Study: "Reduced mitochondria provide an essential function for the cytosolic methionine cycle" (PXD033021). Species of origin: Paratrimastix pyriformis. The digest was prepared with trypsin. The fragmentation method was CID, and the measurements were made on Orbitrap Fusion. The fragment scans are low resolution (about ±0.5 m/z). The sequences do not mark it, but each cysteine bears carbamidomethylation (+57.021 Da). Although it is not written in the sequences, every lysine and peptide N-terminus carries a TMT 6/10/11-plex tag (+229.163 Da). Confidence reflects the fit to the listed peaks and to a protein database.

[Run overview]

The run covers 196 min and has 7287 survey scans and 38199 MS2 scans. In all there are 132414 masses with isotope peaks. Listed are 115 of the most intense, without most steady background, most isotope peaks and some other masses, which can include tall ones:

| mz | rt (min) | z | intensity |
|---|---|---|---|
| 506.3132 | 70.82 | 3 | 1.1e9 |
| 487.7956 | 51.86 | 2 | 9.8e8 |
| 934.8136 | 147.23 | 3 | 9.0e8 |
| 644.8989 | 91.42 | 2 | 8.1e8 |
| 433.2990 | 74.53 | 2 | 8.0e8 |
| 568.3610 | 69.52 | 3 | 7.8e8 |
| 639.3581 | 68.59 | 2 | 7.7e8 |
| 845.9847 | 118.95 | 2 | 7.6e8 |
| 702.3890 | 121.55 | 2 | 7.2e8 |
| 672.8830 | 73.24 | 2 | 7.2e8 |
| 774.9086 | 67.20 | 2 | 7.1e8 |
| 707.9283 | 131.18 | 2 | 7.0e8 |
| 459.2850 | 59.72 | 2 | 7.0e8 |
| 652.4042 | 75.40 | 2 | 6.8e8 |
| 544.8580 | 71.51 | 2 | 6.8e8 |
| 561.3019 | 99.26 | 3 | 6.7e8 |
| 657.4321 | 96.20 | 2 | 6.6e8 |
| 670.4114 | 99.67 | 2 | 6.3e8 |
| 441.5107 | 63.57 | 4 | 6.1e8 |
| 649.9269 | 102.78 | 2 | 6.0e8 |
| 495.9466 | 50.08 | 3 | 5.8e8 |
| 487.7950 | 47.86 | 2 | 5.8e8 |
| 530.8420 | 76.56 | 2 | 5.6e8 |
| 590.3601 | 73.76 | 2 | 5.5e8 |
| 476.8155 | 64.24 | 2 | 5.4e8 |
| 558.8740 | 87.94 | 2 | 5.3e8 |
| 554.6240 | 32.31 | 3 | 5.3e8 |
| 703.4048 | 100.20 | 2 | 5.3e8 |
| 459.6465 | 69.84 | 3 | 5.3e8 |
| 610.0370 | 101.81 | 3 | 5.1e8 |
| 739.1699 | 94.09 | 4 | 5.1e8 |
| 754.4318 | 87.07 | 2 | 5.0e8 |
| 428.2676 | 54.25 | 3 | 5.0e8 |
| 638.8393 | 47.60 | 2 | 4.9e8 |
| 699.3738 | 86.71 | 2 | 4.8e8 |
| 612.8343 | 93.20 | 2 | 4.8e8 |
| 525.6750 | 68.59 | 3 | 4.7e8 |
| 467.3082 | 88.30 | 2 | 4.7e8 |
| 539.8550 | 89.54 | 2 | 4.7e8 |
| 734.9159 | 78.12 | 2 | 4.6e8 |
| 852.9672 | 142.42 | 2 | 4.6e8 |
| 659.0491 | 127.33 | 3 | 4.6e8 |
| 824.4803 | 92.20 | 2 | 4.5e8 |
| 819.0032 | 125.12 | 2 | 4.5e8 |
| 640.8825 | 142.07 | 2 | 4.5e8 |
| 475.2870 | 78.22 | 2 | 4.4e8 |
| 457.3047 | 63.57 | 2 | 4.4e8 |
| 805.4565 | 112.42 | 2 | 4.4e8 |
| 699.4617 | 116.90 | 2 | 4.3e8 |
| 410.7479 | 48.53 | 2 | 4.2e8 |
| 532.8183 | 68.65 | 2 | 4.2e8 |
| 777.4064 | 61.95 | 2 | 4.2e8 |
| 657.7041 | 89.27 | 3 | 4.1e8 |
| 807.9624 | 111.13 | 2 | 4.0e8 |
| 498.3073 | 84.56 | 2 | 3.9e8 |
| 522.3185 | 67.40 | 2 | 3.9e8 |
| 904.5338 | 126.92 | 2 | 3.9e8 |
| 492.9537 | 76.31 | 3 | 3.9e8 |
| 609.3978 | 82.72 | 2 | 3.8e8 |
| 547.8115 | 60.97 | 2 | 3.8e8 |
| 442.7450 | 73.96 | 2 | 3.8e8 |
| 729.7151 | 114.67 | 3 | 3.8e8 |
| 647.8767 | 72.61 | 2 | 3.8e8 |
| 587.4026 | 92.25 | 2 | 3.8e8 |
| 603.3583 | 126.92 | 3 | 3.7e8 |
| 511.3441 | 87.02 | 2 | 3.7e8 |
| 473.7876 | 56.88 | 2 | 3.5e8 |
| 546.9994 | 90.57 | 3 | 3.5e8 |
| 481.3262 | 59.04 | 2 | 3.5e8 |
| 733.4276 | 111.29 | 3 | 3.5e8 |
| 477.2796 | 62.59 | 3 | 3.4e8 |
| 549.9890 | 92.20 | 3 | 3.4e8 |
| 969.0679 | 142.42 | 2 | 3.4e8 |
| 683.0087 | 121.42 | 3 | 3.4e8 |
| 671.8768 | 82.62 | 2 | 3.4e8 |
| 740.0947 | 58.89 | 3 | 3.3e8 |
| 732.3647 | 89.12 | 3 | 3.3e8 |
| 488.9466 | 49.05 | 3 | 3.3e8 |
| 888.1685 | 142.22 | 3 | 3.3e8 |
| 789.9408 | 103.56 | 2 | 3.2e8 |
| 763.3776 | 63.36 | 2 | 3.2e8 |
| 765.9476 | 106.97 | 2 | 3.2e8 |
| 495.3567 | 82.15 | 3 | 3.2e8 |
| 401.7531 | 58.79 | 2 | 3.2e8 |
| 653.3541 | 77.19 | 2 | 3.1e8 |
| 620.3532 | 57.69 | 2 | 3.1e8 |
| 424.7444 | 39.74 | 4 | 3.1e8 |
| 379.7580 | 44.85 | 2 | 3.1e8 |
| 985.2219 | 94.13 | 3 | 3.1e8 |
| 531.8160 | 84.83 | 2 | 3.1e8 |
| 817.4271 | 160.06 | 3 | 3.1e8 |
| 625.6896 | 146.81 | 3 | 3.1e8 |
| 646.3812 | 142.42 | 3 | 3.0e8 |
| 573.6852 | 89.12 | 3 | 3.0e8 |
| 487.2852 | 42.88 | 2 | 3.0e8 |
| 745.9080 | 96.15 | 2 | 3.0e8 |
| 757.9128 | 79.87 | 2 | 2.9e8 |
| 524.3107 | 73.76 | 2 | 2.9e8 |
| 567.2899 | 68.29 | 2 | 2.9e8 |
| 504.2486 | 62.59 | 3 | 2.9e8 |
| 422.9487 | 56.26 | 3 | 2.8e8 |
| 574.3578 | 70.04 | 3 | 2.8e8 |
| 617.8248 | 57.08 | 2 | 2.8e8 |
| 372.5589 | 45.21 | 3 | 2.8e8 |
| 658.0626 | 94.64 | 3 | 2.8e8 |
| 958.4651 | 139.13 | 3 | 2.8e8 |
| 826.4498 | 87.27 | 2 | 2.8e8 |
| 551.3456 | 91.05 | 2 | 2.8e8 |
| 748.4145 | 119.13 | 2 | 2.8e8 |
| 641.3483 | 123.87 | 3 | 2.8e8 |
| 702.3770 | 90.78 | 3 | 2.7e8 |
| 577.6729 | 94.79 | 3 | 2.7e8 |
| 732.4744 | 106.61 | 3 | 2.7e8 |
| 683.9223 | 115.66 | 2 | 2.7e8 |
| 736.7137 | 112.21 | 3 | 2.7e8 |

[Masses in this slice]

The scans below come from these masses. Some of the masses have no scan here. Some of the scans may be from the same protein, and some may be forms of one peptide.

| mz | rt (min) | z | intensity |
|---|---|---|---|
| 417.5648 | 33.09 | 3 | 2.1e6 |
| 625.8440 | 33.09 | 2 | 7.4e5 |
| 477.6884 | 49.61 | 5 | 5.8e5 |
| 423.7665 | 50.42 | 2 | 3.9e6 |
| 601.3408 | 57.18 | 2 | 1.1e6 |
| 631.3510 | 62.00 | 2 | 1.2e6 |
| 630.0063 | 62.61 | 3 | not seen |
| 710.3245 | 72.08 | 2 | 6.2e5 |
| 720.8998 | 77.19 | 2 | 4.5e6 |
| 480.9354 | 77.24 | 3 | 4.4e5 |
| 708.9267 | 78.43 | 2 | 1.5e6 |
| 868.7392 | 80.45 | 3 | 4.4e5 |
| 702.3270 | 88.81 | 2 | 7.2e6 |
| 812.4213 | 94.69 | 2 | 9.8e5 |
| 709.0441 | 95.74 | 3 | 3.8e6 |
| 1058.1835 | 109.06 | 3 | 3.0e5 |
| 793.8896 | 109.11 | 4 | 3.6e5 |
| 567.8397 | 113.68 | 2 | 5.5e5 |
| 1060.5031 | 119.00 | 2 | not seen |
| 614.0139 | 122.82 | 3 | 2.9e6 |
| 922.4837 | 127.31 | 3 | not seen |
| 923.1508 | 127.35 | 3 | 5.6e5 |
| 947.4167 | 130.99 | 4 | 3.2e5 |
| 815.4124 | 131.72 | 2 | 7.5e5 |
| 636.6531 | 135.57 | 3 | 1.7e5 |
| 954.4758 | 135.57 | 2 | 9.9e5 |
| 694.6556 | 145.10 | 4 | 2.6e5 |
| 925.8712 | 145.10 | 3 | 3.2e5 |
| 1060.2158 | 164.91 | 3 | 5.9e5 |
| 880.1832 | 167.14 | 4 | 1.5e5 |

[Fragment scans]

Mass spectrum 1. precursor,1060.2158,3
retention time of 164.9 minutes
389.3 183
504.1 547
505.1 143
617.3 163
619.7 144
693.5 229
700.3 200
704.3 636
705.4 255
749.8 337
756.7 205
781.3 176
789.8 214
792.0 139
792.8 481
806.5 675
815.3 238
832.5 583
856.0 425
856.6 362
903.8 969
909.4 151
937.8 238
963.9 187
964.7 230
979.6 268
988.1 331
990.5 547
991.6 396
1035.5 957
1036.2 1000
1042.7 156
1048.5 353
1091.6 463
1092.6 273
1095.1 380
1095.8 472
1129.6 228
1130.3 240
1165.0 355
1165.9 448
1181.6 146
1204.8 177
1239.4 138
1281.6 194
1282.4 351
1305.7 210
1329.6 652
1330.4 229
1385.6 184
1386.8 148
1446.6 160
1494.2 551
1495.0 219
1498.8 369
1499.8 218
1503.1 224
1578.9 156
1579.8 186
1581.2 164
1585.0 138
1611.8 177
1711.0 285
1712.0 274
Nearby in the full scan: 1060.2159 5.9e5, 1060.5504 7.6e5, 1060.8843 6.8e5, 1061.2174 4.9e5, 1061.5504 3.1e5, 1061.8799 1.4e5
Annotated peaks: y3+ +TLR = 389.3, y4+ +D = 504.1, y5+ +L = 617.3, y6+ +S = 704.3, y7+ +Q = 832.5, y8+ +A = 903.8, y9+ +S = 990.5, y10+ +T = 1091.6, y11+ +I = 1204.8, y12+ +T = 1305.7, b4+ = 781.3, b5+ +Q = 909.4, b8+ +SGQ = 1181.6, b10+ +GF = 1385.6, b10++ = 693.5, b11+ +I = 1498.8, b12+ +L = 1611.8, b13+ +V = 1711.0, b13++ = 856.0, b14++ +Y = 937.8, b15++ +T = 988.1, b17++ +IT = 1095.1, b21++ = 1281.6, b24++ +LDT = 1446.6, b25++ +L = 1503.1, b18-H2O++ = 1129.6, b7-H2O+ or b16-H2O++ = 1035.5, y4+ isotope = 505.1, y6+ isotope = 705.4, y9+ isotope = 991.6, y10+ isotope = 1092.6, b10+ isotope = 1386.8, b11+ isotope = 1499.8, b13+ isotope = 1712.0
ID: EQYMQSGQGFILVYTITSAQSLDTLR (secure)
Source protein: Ras-related protein Rap-1 (PAPYR_7758, A0ABQ8UHZ1)

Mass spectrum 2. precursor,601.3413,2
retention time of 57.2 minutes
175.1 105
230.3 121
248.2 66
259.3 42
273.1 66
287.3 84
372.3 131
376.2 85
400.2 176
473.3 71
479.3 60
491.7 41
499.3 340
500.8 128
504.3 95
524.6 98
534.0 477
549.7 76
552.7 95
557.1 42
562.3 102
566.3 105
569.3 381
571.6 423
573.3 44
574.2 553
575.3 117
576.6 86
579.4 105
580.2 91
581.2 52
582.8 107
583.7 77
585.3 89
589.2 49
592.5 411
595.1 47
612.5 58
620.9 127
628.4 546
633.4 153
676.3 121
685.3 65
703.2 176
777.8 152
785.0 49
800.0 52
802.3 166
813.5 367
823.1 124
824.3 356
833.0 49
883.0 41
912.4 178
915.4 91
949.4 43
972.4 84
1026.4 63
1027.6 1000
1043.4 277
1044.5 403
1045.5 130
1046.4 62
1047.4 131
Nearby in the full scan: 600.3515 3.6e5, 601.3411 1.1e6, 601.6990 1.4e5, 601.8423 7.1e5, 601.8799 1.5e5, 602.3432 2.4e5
Annotated peaks: y1+ +R = 175.1, y5+ = 574.2, y6+ +E = 703.2, y7+ +V = 802.3, y8+ +L = 915.4, b1+ +G = 287.3, b2+ +L = 400.2, b3+ +V = 499.3, b4+ +E = 628.4, b6+ +GQ = 813.5, b7+ +V = 912.4, b8+ +D = 1027.6, y2-NH3+ = 273.1, y5-NH3+ = 557.1, a2+ = 372.3, p-H2O++ = 592.5, y5+ isotope = 575.3
ID: GLVEGQVDR (secure)
Source protein: Myosin-2 heavy chain (PAPYR_185, A0ABQ8UV24)

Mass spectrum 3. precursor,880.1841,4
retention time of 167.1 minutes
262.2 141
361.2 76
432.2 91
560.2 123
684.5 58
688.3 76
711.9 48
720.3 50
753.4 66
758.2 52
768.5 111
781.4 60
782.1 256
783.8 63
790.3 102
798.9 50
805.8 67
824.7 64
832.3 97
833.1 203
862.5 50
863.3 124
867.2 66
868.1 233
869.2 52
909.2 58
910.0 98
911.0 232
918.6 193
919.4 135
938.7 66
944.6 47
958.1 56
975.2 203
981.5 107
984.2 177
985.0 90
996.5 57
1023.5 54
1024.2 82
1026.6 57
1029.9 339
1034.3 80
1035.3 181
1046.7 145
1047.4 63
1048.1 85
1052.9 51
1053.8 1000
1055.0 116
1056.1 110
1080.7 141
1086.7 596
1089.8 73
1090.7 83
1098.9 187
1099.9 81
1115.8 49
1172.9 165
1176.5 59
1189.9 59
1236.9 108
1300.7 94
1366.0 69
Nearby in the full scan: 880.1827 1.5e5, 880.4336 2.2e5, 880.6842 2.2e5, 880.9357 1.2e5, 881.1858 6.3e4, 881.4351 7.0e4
Annotated peaks: y2+ +SR = 262.2, y3+ +V = 361.2, y4+ +A = 432.2, y6+ +QQ = 688.3, y8+ +ET = 918.6, y9+ +Q = 1046.7, y20+++ = 783.8, b12++ = 768.5, b14++ +QA = 868.1, b16++ +TM = 984.2, b18++ +TQ = 1098.9, b20++ +FE = 1236.9, b21++ +Q = 1300.7, b6-NH3+ = 824.7, b7-H2O+ = 938.7, b16-H2O++ = 975.2, b18-H2O++ = 1089.8, y8+ isotope = 919.4
ID: LAQVEADVDHEVQATMTQFEQETQQAVSR (secure)
Source protein: Myosin-2 heavy chain (PAPYR_185, A0ABQ8UV24)

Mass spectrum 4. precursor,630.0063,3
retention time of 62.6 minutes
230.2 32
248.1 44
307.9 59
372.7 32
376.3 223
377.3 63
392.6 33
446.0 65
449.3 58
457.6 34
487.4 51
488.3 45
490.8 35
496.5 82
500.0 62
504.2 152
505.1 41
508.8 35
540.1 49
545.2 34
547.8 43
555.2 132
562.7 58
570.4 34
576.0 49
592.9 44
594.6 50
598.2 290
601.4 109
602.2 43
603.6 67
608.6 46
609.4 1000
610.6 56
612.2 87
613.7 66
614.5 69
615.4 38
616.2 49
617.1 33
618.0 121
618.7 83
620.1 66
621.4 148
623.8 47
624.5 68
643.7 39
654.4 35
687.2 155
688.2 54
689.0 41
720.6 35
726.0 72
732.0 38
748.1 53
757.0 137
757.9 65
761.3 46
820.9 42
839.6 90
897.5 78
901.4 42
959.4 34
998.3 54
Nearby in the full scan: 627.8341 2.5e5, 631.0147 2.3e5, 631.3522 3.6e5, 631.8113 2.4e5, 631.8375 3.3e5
Annotated peaks: y1+ +K = 376.3, y2+ +Q = 504.2, y4+ +EQ = 761.3, y6++ +TE = 496.5, y8++ +PL = 601.4, b4+ = 687.2, b6+ +PL = 897.5, b11++ = 757.0, b8-H2O++ = 555.2, y1+ isotope = 377.3, y2+ isotope = 505.1, b4+ isotope = 688.2
ID: EAEQPLTEEQQK (secure)
Source protein: Myosin-2 heavy chain (PAPYR_185, A0ABQ8UV24)

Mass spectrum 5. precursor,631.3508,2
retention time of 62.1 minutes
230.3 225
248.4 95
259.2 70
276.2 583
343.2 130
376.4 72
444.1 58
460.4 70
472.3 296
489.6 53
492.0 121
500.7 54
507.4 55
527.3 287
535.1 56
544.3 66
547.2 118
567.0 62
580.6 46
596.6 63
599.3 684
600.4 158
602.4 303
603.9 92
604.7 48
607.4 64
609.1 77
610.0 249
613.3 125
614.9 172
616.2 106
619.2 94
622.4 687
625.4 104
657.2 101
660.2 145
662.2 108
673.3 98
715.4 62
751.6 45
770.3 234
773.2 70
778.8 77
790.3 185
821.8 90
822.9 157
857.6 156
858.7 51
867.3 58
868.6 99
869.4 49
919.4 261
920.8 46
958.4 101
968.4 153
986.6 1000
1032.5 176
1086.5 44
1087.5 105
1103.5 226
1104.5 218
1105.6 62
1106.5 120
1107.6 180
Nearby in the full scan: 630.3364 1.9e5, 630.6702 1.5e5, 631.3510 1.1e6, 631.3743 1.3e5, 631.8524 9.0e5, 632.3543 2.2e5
Annotated peaks: y2+ +TR = 276.2, y6+ = 662.2, y7+ +Q = 790.3, y8+ +E = 919.4, y8++ = 460.4, b1+ +L = 343.2, b2+ +E = 472.3, b4+ +QG = 657.2, b6+ +LS = 857.6, b7+ +E = 986.6, b8+ +T = 1087.5, y2-NH3+ = 259.2, b7-H2O+ = 968.4, p-H2O++ = 622.4, b6+ isotope = 858.7
ID: LEQGLSETR (secure)
Source protein: Myosin-2 heavy chain (PAPYR_185, A0ABQ8UV24)

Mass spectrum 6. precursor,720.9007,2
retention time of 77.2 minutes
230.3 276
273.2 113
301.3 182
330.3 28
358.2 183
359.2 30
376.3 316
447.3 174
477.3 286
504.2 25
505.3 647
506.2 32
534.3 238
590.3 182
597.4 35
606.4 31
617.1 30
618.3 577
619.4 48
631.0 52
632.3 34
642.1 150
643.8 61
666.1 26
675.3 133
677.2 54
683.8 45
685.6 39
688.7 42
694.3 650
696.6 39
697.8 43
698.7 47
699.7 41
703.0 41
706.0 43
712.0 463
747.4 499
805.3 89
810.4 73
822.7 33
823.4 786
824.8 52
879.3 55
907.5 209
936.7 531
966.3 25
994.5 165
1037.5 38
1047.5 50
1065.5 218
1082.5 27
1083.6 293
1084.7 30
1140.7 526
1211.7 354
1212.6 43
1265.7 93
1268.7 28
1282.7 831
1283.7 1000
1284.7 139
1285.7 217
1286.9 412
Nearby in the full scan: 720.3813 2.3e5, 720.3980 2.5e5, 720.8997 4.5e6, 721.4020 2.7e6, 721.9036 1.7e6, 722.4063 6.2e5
Annotated peaks: y1+ +K = 376.3, y2+ +A = 447.3, y3+ +S = 534.3, y4+ +C = 694.3, y5+ +E = 823.4, y6+ +I = 936.7, y7+ +F = 1083.6, y8+ +G = 1140.7, b1+ +A = 301.3, b2+ +G = 358.2, b3+ +F = 505.3, b4+ +I = 618.3, b5+ +E = 747.4, b6+ +C = 907.5, b7+ +S = 994.5, b8+ +A = 1065.5, y5-H2O+ = 805.3, b8-H2O+ = 1047.5, a1+ = 273.2, a2+ = 330.3, a3+ = 477.3, a4+ = 590.3, a8+ = 1037.5, p-H2O++ = 712.0, b3+ isotope = 506.2, b4+ isotope = 619.4, y7+ isotope = 1084.7
ID: AGFIECSAK (secure)
Source protein: Ras-related protein Rap-1 (PAPYR_7758, A0ABQ8UHZ1)

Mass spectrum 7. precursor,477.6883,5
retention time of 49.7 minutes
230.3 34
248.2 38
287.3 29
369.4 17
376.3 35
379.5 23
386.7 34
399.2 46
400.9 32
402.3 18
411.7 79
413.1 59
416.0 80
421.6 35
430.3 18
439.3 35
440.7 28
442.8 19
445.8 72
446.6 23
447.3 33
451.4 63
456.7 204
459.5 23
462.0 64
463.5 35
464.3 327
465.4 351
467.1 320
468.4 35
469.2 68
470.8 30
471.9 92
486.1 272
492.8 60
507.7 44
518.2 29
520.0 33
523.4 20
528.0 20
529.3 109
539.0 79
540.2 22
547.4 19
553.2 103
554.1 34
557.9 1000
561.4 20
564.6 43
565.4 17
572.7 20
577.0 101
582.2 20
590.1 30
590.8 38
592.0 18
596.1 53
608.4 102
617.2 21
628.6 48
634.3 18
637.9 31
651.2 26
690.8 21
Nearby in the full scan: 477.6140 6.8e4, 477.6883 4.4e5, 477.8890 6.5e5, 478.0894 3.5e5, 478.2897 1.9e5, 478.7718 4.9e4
Annotated peaks: y1+ +K = 376.3, y4++ +PPK = 464.3, y6++ +PQ = 577.0, y8+++ +FR = 486.1, y9+++ +E = 529.3, y10+++ +S = 557.9, b6++ = 465.4
ID: RVNNSEFRPQPPKK (probable)
Source protein: Ras-related protein Rap-1 (PAPYR_7758, A0ABQ8UHZ1)

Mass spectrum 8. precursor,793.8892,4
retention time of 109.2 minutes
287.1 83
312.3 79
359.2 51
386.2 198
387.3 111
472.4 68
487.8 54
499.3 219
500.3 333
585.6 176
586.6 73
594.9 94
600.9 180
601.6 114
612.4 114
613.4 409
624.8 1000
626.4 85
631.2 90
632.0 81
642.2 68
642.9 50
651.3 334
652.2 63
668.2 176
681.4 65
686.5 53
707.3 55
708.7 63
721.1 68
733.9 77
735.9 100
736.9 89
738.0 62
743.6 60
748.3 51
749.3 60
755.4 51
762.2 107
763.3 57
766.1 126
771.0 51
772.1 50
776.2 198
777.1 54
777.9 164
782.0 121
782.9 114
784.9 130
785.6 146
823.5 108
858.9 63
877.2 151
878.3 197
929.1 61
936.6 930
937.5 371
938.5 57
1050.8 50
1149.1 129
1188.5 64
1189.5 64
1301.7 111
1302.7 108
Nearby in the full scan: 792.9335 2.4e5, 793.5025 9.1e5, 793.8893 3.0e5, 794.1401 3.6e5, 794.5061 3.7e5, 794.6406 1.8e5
Annotated peaks: y8++ = 600.9, y14++ = 936.6, y14+++ = 624.8, y18+++ = 766.1, b6+ = 776.2, b7+ +T = 877.2, b10+ +PVD = 1188.5, b10++ = 594.9, b11+ +I = 1301.7, b11++ = 651.3, y1-NH3+ = 359.2, y3-H2O+ = 631.2, b13-H2O++ = 755.4, y12++ or y20+++ = 823.5, b6+ isotope = 777.1, b11+ isotope = 1302.7
ID: DGSDTATPVDIPEGDLCPPGHYCLK (probable)
Source protein: Myosin-2 heavy chain (PAPYR_185, A0ABQ8UV24)

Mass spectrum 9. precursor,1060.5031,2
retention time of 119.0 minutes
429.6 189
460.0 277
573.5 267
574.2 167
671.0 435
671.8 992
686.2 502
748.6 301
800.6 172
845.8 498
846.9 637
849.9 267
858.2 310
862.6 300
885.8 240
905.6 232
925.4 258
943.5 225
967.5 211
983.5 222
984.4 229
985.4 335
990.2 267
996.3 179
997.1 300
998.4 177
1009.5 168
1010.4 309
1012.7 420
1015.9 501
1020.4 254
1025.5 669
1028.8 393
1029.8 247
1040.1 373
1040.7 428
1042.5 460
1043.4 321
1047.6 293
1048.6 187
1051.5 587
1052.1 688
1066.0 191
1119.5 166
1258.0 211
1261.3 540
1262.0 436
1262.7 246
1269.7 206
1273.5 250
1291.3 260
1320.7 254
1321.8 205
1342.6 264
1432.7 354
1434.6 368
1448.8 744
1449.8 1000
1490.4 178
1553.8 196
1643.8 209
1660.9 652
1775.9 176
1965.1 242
Annotated peaks: y5+ = 671.0, y9+ = 1119.5, y11+ +SN = 1320.7, y12+ +N = 1434.6, y14+ +LL = 1660.9, y15+ +D = 1775.9, b2+ +DD = 460.0, b3+ +L = 573.5, b4+ +L = 686.2, b5+ +N = 800.6, b11+ = 1449.8, y14-NH3+ = 1643.8, b7-H2O+ = 983.5, b7-NH3+ = 984.4, p-H2O++ = 1051.5, y11+ isotope = 1321.8
ID: DDLLNSNAN[Deamidated]FDYGEFR (outside chance) / DDLLNSNANFDYGEFR picked at isotope +1 (outside chance) / DDLLNSN[Deamidated]ANFDYGEFR (outside chance)
Source protein: Myosin-2 heavy chain (PAPYR_185, A0ABQ8UV24), if the peptide is right

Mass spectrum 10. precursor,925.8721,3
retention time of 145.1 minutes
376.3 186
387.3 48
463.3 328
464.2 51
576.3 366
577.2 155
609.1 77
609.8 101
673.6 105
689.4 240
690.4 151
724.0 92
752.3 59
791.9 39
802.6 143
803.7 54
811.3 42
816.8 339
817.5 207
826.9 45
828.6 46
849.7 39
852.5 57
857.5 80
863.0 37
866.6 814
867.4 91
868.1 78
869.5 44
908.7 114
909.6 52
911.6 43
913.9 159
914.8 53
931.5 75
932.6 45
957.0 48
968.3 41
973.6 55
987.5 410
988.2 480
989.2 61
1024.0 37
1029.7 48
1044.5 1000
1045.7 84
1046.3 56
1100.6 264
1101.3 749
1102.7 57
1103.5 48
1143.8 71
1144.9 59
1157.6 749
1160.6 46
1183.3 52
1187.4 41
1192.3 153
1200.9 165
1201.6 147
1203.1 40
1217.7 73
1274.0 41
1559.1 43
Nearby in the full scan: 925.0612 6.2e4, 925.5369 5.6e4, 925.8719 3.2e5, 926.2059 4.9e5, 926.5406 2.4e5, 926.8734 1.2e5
Annotated peaks: y1+ +K = 376.3, y2+ +S = 463.3, y3+ +L = 576.3, y4+ +L = 689.4, y5+ +L = 802.6, y6+ +E = 931.5, y7+ +I = 1044.5, y8+ +V = 1143.8, b3++ +KGE = 387.3, b5+ +LS = 973.6, b6+ +E = 1102.7, b7+ +D = 1217.7, b7++ = 609.8, b8++ +Q = 673.6, b9++ +T = 724.0, b10++ +G = 752.3, b11++ +E = 816.8, b12++ +V = 866.6, b14++ +IE = 987.5, b16++ +LL = 1100.6, b17++ +L = 1157.6, b18++ +S = 1200.9, y13-H2O++ = 828.6, b4-NH3+ = 869.5, b12-H2O++ = 857.5, b13-H2O++ = 913.9, y2+ isotope = 464.2, y3+ isotope = 577.2, y5+ isotope = 803.7, y6+ isotope = 932.6, y7+ isotope = 1045.7, y8+ isotope = 1144.9
ID: KGELSEDQTGEVIELLLSK (secure)
Source protein: Myosin-2 heavy chain (PAPYR_185, A0ABQ8UV24)

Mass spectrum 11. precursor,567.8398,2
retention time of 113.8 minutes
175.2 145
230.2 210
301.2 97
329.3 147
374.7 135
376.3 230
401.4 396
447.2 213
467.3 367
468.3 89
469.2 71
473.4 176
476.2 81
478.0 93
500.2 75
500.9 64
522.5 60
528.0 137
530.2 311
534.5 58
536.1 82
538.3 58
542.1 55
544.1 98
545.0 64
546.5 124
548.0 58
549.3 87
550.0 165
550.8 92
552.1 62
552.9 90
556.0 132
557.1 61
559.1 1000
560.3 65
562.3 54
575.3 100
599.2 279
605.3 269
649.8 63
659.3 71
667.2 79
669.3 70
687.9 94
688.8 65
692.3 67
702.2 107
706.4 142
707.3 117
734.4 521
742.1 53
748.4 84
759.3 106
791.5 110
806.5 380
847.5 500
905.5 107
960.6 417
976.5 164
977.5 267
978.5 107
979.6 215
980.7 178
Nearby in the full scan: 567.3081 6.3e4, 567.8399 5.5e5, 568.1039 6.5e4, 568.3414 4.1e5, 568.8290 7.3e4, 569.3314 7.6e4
Annotated peaks: y1+ +R = 175.2, y3+ +II = 401.4, y4+ +E = 530.2, y5+ +E = 659.3, y6+ +F = 806.5, b1+ +V = 329.3, b2+ +F = 476.2, b3+ +E = 605.3, b4+ +E = 734.4, b5+ +I = 847.5, b6+ +I = 960.6, a1+ = 301.2, p-H2O++ = 559.1
ID: VFEEIIR (uncertain) / VFEELLR (uncertain)
Source protein: Ras-related protein Rap-1 (PAPYR_7758, A0ABQ8UHZ1)

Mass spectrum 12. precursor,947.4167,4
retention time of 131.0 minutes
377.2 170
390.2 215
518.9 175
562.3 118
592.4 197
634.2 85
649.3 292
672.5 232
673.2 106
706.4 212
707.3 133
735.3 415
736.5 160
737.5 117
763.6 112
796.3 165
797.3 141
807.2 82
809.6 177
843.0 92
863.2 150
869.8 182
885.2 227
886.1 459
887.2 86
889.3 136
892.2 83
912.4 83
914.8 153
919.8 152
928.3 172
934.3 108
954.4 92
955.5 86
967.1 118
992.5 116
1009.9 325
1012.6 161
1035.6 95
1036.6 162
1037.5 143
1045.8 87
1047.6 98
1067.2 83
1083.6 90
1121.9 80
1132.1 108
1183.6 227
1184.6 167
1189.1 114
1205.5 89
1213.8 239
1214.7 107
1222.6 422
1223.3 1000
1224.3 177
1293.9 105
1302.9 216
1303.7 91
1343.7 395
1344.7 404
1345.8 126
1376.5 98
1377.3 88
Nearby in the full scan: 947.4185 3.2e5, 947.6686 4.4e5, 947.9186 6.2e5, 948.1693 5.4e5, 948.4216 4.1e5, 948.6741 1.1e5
Annotated peaks: y3+ +SQR = 390.2, y5+ +TA = 562.3, y6+ +S = 649.3, y7+ +F = 796.3, y9+ +GT = 954.4, y10+ +E = 1083.6, y13++ +PCA = 706.4, y14++ +N = 763.6, y18++ = 1009.9, y23++ = 1222.6, b1+ +F = 377.2, b4+ +PCT = 735.3, b7+ +PGF = 1036.6, b8+ +F = 1183.6, b17++ = 1067.2, b22-H2O++ or b9+ = 1343.7, b4+ isotope = 736.5, b8+ isotope = 1184.6
ID: FPCTPGFFCPGSNAYAEENPCAEGTFSTASQR (secure)
Source protein: Myosin-2 heavy chain (PAPYR_185, A0ABQ8UV24)

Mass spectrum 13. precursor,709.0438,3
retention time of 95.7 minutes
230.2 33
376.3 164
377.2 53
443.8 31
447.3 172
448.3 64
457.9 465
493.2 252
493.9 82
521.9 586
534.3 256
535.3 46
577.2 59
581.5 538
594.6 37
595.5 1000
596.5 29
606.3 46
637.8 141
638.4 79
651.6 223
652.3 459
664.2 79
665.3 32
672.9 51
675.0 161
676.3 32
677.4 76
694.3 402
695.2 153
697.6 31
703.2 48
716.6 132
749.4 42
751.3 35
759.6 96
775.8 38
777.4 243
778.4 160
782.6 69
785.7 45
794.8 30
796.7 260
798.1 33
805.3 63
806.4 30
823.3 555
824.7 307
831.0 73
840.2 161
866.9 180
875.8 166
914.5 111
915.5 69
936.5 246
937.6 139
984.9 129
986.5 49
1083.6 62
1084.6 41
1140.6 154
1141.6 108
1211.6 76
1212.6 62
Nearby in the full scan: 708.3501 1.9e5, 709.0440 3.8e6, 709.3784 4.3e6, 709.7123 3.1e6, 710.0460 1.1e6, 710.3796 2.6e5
Compared with scan 6, this peptide measures about 684.32 Da heavier. The peaks in common include that scan's y1+, y2+, y3+, y4+, y5+, y6+, y7+ and y8+.
Annotated peaks: y1+ +K = 376.3, y2+ +A = 447.3, y3+ +S = 534.3, y4+ +C = 694.3, y5+ +E = 823.3, y6+ +I = 936.5, y7+ +F = 1083.6, y8+ +G = 1140.6, y9+ +A = 1211.6, y9++ = 606.3, y10++ +H = 675.0, b2+ +FA = 448.3, b3+ +E = 577.2, b4+ +S = 664.2, b5+ +I = 777.4, b6+ +H = 914.5, b6++ = 457.9, b7++ +A = 493.2, b8++ +G = 521.9, b9++ +F = 595.5, b10++ +I = 652.3, b11++ +E = 716.6, b12++ +C = 796.7, b13++ +S = 840.2, b14++ +A = 875.8, y4-H2O+ = 676.3, y4-NH3+ = 677.4, y5-H2O+ = 805.3, y3+ isotope = 535.3, b4+ isotope = 665.3, y4+ isotope = 695.2, b6+ isotope = 915.5, y6+ isotope = 937.6, y7+ isotope = 1084.6, y8+ isotope = 1141.6, y9+ isotope = 1212.6
ID: FAESIHAGFIECSAK (secure)
Source protein: Ras-related protein Rap-1 (PAPYR_7758, A0ABQ8UHZ1)

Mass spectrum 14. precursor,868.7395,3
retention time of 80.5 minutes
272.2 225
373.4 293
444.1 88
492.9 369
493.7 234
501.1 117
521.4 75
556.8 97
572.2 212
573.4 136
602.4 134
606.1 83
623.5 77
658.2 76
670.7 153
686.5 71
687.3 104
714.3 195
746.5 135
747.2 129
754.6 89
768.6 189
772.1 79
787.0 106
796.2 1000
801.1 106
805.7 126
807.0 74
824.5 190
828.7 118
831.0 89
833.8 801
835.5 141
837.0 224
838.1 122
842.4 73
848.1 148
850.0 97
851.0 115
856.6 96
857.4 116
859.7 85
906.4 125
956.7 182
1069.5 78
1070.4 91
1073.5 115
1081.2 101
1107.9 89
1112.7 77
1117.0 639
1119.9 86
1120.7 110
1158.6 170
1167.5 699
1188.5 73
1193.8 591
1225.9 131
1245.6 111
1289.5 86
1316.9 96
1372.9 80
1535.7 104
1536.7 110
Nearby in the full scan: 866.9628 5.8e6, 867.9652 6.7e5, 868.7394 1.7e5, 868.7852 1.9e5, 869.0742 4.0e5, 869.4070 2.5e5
Annotated peaks: y2+ +PR = 272.2, y3+ +T = 373.4, y4+ +A = 444.1, y6+ +SA = 602.4, y8+ +SG = 746.5, y9+ +C = 906.4, y10+ +Y = 1069.5, y12+ +GY = 1289.5, b4+ = 572.2, b12+ = 1372.9, b12++ = 687.3, b13+ +Y = 1535.7, b13++ = 768.6, b14++ +Y = 850.0, b19++ = 1081.2, b20++ +A = 1117.0, b13+ isotope = 1536.7
ID: GLTAPTGQCEAGYYCSGSAATPR (probable)
Source protein: Myosin-2 heavy chain (PAPYR_185, A0ABQ8UV24)

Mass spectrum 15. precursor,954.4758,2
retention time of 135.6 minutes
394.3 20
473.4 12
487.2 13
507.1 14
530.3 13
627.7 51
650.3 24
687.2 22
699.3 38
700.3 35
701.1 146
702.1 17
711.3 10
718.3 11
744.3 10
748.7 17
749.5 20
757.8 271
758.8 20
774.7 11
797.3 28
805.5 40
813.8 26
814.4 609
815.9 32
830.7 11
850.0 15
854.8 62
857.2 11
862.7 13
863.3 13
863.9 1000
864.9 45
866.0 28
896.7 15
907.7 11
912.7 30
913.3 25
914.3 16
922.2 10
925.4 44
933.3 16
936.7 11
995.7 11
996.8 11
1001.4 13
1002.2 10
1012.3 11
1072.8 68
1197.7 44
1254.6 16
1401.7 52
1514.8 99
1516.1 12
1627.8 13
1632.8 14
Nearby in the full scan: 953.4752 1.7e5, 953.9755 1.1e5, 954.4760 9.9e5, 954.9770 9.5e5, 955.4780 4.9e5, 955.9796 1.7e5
Annotated peaks: y3+ +LVY = 394.3, b3+ +EQY = 650.3, b4+ +M[Oxidation] = 797.3, b5+ +Q = 925.4, b8+ +SGQ = 1197.7, b10+ +GF = 1401.7, b11+ +I = 1514.8
ID: EQYM[Oxidation]QSGQGFILVY (probable)
Source protein: Ras-related protein Rap-1 (PAPYR_7758, A0ABQ8UHZ1)

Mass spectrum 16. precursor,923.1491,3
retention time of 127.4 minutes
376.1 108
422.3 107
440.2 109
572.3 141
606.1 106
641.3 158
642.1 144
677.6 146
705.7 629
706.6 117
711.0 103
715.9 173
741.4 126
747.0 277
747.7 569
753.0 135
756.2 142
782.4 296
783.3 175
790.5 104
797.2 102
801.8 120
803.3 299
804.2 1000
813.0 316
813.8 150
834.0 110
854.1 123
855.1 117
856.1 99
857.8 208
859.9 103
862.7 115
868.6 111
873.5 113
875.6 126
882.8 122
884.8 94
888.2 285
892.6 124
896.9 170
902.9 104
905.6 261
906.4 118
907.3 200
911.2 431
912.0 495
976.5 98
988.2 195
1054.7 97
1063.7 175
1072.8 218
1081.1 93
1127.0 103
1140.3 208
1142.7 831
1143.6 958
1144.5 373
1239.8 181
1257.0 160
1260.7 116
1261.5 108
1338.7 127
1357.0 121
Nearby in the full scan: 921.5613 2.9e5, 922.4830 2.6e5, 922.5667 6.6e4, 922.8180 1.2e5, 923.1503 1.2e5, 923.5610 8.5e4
Annotated peaks: y10+ = 1143.6, b6+ = 782.4, b11+ = 1338.7, b12++ +A = 705.7, b13++ +T = 756.2, b16++ +LPA = 896.9, b9-H2O+ = 1063.7, b6+ isotope = 783.3, y10+ isotope = 1144.5
ID: APGTLLPMAEQATLPAAEEDQIN[Deamidated]R picked at isotope +1 (outside chance) / APGTLLPMAEQ[Deamidated]ATLPAAEEDQINR picked at isotope +1 (outside chance) / APGTLLPMAEQATLPAAEEDQ[Deamidated]INR picked at isotope +1 (outside chance)
Source protein: Myosin-2 heavy chain (PAPYR_185, A0ABQ8UV24), if the peptide is right

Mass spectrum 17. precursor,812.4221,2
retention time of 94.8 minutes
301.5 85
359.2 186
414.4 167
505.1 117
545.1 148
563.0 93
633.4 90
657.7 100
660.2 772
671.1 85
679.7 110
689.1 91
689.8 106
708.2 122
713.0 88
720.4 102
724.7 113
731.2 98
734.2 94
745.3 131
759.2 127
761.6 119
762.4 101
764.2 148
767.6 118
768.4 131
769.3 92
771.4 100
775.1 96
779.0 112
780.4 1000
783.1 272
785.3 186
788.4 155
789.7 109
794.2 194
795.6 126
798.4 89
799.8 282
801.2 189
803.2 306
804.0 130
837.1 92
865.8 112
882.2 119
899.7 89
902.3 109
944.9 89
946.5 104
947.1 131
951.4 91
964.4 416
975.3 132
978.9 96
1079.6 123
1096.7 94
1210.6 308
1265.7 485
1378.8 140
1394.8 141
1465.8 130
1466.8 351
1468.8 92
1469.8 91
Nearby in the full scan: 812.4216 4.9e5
Annotated peaks: y3+ +LAR = 359.2, y8+ = 964.4, y10+ +MD = 1210.6, b2+ +AL = 414.4, b4+ +MD = 660.2, b5+ +Q = 788.4, b6+ +Y = 951.4, b9+ +QAD = 1265.7, b10+ +L = 1378.8, y8-H2O+ = 946.5, b5-NH3+ = 771.4, y5+ or b3+ = 545.1, b7+ or y9+ = 1079.6, p-H2O++ = 803.2
ID: ALMDQYQADLAR (secure)
Source protein: Myosin-2 heavy chain (PAPYR_185, A0ABQ8UV24)

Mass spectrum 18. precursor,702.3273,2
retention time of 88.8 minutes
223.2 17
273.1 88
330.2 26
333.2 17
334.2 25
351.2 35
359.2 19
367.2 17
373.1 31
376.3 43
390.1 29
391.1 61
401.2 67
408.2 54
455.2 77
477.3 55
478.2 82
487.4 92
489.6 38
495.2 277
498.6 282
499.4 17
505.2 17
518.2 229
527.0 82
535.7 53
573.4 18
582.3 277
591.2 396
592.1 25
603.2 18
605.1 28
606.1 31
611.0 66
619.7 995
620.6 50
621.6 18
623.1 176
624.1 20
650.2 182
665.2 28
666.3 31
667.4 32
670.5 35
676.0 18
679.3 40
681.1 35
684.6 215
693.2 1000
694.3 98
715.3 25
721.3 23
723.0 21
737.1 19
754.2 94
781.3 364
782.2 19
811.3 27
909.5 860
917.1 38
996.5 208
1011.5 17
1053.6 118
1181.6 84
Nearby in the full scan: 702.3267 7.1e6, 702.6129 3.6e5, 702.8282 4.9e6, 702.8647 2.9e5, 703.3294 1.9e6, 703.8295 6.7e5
Relative to scan 1, the neutral mass is about 1774.99 Da lighter. Shared peaks include scan 1's b4+, b5+ and b8+.
Annotated peaks: y3+ +QGF = 351.2, y4+ +G = 408.2, y5+ +S = 495.2, y6+ +Q = 623.1, y7+ +M = 754.2, b2+ +EQ = 487.4, b3+ +Y = 650.2, b4+ +M = 781.3, b5+ +Q = 909.5, b6+ +S = 996.5, b7+ +G = 1053.6, b8+ +Q = 1181.6, y3-NH3+ = 334.2, y4-H2O+ = 390.1, y4-NH3+ = 391.1, y5-H2O+ = 477.3, y5-NH3+ = 478.2, y6-H2O+ = 605.1, y6-NH3+ = 606.1, p-H2O++ = 693.2, y6+ isotope = 624.1, b4+ isotope = 782.2
ID: EQYMQSGQGF (secure)
Source protein: Ras-related protein Rap-1 (PAPYR_7758, A0ABQ8UHZ1)

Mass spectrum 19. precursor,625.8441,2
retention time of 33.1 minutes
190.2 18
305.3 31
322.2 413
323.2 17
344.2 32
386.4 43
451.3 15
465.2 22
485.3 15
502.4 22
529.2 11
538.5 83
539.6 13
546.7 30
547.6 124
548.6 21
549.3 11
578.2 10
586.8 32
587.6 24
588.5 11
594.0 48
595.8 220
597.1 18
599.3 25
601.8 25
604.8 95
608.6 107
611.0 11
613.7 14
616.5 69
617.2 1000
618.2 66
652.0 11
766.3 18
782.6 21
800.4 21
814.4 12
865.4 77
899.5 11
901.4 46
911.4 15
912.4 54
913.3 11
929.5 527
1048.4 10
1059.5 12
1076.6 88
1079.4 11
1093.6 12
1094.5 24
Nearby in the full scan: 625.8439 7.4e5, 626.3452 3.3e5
Annotated peaks: y2+ +FR = 322.2, y4+ +SE = 538.5, y7+ +VNN = 865.4, b1+ +R = 386.4, b3+ +VN = 599.3, b5+ +NS = 800.4, b6+ +E = 929.5, b7+ +F = 1076.6, y2-NH3+ = 305.3, b6-NH3+ = 912.4, p-H2O++ = 617.2, y4+ isotope = 539.6, b6-NH3+ isotope = 913.3
ID: RVNNSEFR (secure)
Source protein: Ras-related protein Rap-1 (PAPYR_7758, A0ABQ8UHZ1)

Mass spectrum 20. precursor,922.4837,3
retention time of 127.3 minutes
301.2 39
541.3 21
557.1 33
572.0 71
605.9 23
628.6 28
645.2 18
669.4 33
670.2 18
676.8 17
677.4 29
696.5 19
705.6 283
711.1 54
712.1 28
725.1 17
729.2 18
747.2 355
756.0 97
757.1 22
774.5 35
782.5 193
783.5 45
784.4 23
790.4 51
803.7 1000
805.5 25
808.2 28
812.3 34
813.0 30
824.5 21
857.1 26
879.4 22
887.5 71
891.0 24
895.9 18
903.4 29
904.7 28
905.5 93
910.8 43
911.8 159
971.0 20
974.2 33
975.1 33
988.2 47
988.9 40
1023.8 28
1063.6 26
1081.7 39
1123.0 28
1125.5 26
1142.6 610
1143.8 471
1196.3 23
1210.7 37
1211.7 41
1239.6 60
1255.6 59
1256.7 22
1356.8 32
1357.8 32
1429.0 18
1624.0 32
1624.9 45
Annotated peaks: y5+ = 645.2, y6+ +E = 774.5, y7+ +E = 903.4, y10+ +PAA = 1142.6, y10++ = 572.0, y11+ +L = 1255.6, b1+ +A = 301.2, b5+ = 669.4, b6+ +L = 782.5, b7+ +P = 879.4, b9+ +MA = 1081.7, b10+ +E = 1210.7, b12++ +QA = 705.6, b13++ +T = 756.0, b14+ +L = 1624.0, y10-NH3+ = 1125.5, b9-H2O+ = 1063.6, b13-H2O++ = 747.2, b14-H2O++ = 803.7, b16-H2O++ = 887.5, b6+ isotope = 783.5, y10+ isotope = 1143.8, y11+ isotope = 1256.7
ID: APGTLLPMAEQATLPAAEEDQINR (secure)
Source protein: Myosin-2 heavy chain (PAPYR_185, A0ABQ8UV24)

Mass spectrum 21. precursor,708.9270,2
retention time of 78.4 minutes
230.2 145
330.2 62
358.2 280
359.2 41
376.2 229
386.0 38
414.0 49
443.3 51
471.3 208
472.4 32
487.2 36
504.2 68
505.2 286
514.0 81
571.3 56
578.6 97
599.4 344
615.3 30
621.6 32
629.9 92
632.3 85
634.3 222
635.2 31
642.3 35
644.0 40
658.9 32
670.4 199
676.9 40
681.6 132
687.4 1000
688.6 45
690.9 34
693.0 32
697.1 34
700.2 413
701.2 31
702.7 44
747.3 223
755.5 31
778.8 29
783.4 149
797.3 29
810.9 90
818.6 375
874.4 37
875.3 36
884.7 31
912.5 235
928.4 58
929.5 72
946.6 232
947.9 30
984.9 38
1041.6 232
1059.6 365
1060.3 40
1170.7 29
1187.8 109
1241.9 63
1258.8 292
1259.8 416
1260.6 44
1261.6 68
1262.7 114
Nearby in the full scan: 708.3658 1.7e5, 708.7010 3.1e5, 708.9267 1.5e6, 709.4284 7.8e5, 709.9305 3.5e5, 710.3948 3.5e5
Annotated peaks: y1+ +K = 376.2, y2+ +E = 505.2, y3+ +E = 634.3, y4+ +L = 747.3, y5+ +A = 818.6, y6+ +Q = 946.6, y7+ +L = 1059.6, b1+ +Q = 358.2, b2+ +L = 471.3, b3+ +Q = 599.4, b4+ +A = 670.4, b5+ +L = 783.4, b6+ +E = 912.5, b7+ +E = 1041.6, y2-H2O+ = 487.2, y6-NH3+ = 929.5, a1+ = 330.2, a2+ = 443.3, a3+ = 571.3, a5+ = 755.5, p-H2O++ = 700.2, b2+ isotope = 472.4, y3+ isotope = 635.2
ID: QLQALEEK (secure)
Source protein: Myosin-2 heavy chain (PAPYR_185, A0ABQ8UV24)

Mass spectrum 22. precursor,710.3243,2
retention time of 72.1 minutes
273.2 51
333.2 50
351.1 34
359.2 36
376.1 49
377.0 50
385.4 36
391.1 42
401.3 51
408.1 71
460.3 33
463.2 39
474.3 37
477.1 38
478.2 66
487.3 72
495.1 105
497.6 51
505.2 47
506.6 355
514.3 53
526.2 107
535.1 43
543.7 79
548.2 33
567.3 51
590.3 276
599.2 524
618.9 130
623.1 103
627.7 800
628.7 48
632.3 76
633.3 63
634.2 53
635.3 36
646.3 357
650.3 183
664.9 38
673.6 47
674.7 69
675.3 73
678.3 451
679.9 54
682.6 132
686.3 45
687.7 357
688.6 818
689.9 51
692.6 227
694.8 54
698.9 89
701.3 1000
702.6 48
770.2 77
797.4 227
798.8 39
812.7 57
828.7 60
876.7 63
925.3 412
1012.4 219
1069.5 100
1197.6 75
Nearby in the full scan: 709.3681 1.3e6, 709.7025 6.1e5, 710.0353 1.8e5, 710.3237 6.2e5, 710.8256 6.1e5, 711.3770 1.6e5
Against scan 18, this peptide measures about 15.99 Da heavier. Recurring here: that scan's b2+, b3+, y3+, y4+, y5+ and y6+. Moved by the same mass: that scan's b4+ to 797.4, b5+ to 925.3, b6+ to 1012.4, b7+ to 1069.5, b8+ to 1197.6.
Annotated peaks: y3+ +QGF = 351.1, y4+ +G = 408.1, y5+ +S = 495.1, y6+ +Q = 623.1, y7+ +M[Oxidation] = 770.2, b1+ +E = 359.2, b2+ +Q = 487.3, b3+ +Y = 650.3, b4+ +M[Oxidation] = 797.4, b5+ +Q = 925.3, b6+ +S = 1012.4, b7+ +G = 1069.5, b8+ +Q = 1197.6, y4-NH3+ = 391.1, y5-H2O+ = 477.1, y5-NH3+ = 478.2, b3-H2O+ = 632.3, p-H2O++ = 701.3
ID: EQYM[Oxidation]QSGQGF (secure)
Source protein: Ras-related protein Rap-1 (PAPYR_7758, A0ABQ8UHZ1)

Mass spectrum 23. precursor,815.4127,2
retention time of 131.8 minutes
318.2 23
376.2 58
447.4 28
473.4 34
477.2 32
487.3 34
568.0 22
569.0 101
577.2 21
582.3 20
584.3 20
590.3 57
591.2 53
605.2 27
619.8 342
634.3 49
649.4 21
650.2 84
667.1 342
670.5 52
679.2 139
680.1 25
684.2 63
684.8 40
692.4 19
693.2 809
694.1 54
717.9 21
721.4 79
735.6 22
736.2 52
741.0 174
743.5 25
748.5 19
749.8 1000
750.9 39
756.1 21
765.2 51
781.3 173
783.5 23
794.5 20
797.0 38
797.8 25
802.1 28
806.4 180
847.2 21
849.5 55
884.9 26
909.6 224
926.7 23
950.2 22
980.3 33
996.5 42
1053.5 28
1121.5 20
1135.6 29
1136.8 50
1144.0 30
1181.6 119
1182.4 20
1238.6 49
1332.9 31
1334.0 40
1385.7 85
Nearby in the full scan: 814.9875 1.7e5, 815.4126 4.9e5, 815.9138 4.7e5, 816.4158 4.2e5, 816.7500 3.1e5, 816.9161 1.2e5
Compared with scan 18, this peptide measures about 226.17 Da heavier. The peaks in common include scan 18's b2+, b3+, b4+, b5+, b6+, b7+ and b8+. Shifted by that mass: scan 18's y3+ to 577.2 (y5+ here), y4+ to 634.3 (y6+ here), y5+ to 721.4 (y7+ here), y6+ to 849.5 (y8+ here).
Annotated peaks: y5+ = 577.2, y6+ +G = 634.3, y7+ +S = 721.4, y8+ +Q = 849.5, b2+ +EQ = 487.3, b3+ +Y = 650.2, b4+ +M = 781.3, b5+ +Q = 909.6, b6+ +S = 996.5, b7+ +G = 1053.5, b8+ +Q = 1181.6, b9+ +G = 1238.6, b10+ +F = 1385.7, p-H2O++ = 806.4, b8+ isotope = 1182.4
ID: EQYMQSGQGFIL (secure)
Source protein: Ras-related protein Rap-1 (PAPYR_7758, A0ABQ8UHZ1)

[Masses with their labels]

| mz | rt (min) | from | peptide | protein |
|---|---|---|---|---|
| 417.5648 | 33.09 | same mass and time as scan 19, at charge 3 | RVNNSEFR | Ras-related protein Rap-1 (A0ABQ8UHZ1) |
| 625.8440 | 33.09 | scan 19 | RVNNSEFR | Ras-related protein Rap-1 (A0ABQ8UHZ1) |
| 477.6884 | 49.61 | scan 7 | RVNNSEFRPQPPKK | Ras-related protein Rap-1 (A0ABQ8UHZ1) |
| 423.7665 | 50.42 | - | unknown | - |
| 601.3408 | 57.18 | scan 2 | GLVEGQVDR | Myosin-2 heavy chain (A0ABQ8UV24) |
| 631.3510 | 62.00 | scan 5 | LEQGLSETR | Myosin-2 heavy chain (A0ABQ8UV24) |
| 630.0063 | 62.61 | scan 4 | EAEQPLTEEQQK | Myosin-2 heavy chain (A0ABQ8UV24) |
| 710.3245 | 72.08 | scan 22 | EQYM[Oxidation]QSGQGF | Ras-related protein Rap-1 (A0ABQ8UHZ1) |
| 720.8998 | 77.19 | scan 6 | AGFIECSAK | Ras-related protein Rap-1 (A0ABQ8UHZ1) |
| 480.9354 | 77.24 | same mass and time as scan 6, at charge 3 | AGFIECSAK | Ras-related protein Rap-1 (A0ABQ8UHZ1) |
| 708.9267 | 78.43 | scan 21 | QLQALEEK | Myosin-2 heavy chain (A0ABQ8UV24) |
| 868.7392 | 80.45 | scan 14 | GLTAPTGQCEAGYYCSGSAATPR | Myosin-2 heavy chain (A0ABQ8UV24) |
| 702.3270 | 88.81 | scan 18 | EQYMQSGQGF | Ras-related protein Rap-1 (A0ABQ8UHZ1) |
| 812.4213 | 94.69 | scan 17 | ALMDQYQADLAR | Myosin-2 heavy chain (A0ABQ8UV24) |
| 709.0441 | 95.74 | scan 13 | FAESIHAGFIECSAK | Ras-related protein Rap-1 (A0ABQ8UHZ1) |
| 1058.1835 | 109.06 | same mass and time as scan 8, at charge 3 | DGSDTATPVDIPEGDLCPPGHYCLK | Myosin-2 heavy chain (A0ABQ8UV24) |
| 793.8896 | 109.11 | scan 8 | DGSDTATPVDIPEGDLCPPGHYCLK | Myosin-2 heavy chain (A0ABQ8UV24) |
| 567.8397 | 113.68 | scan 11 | VFEEIIR (I or L uncertain) | Ras-related protein Rap-1 (A0ABQ8UHZ1) |
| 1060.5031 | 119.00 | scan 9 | DDLLNSNAN[Deamidated]FDYGEFR (only a guess) | Myosin-2 heavy chain (A0ABQ8UV24), if the peptide is right |
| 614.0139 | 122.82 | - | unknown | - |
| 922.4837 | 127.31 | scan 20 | APGTLLPMAEQATLPAAEEDQINR | Myosin-2 heavy chain (A0ABQ8UV24) |
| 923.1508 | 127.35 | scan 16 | APGTLLPMAEQATLPAAEEDQIN[Deamidated]R picked at isotope +1 (only a guess) | Myosin-2 heavy chain (A0ABQ8UV24), if the peptide is right |
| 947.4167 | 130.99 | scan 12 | FPCTPGFFCPGSNAYAEENPCAEGTFSTASQR | Myosin-2 heavy chain (A0ABQ8UV24) |
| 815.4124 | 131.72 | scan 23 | EQYMQSGQGFIL | Ras-related protein Rap-1 (A0ABQ8UHZ1) |
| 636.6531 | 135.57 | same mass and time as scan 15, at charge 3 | EQYM[Oxidation]QSGQGFILVY | Ras-related protein Rap-1 (A0ABQ8UHZ1) |
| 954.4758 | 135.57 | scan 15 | EQYM[Oxidation]QSGQGFILVY | Ras-related protein Rap-1 (A0ABQ8UHZ1) |
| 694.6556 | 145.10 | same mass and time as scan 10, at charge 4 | KGELSEDQTGEVIELLLSK | Myosin-2 heavy chain (A0ABQ8UV24) |
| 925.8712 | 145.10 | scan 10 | KGELSEDQTGEVIELLLSK | Myosin-2 heavy chain (A0ABQ8UV24) |
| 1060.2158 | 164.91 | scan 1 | EQYMQSGQGFILVYTITSAQSLDTLR | Ras-related protein Rap-1 (A0ABQ8UHZ1) |
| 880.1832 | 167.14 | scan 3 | LAQVEADVDHEVQATMTQFEQETQQAVSR | Myosin-2 heavy chain (A0ABQ8UV24) |

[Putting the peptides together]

- Scans 1, 6, 7, 11, 13, 15, 18, 19, 22 and 23: 9 peptides of Ras-related protein Rap-1 (PAPYR_7758, A0ABQ8UHZ1). These scans cover residues 68-93, 136-150 and 158-178 of its 184 residues.
- Scans 2, 3, 4, 5, 8, 10, 12, 14, 17, 20 and 21: 11 peptides of Myosin-2 heavy chain (PAPYR_185, A0ABQ8UV24). These scans cover residues 2873-2897, 3743-3774, 3793-3815, 5855-5863, 6317-6325, 6621-6628, 6709-6720, 6750-6773, 7147-7175, 7294-7312 and 7520-7531 of its 8148 residues. Scans 9 and 16 may belong here too.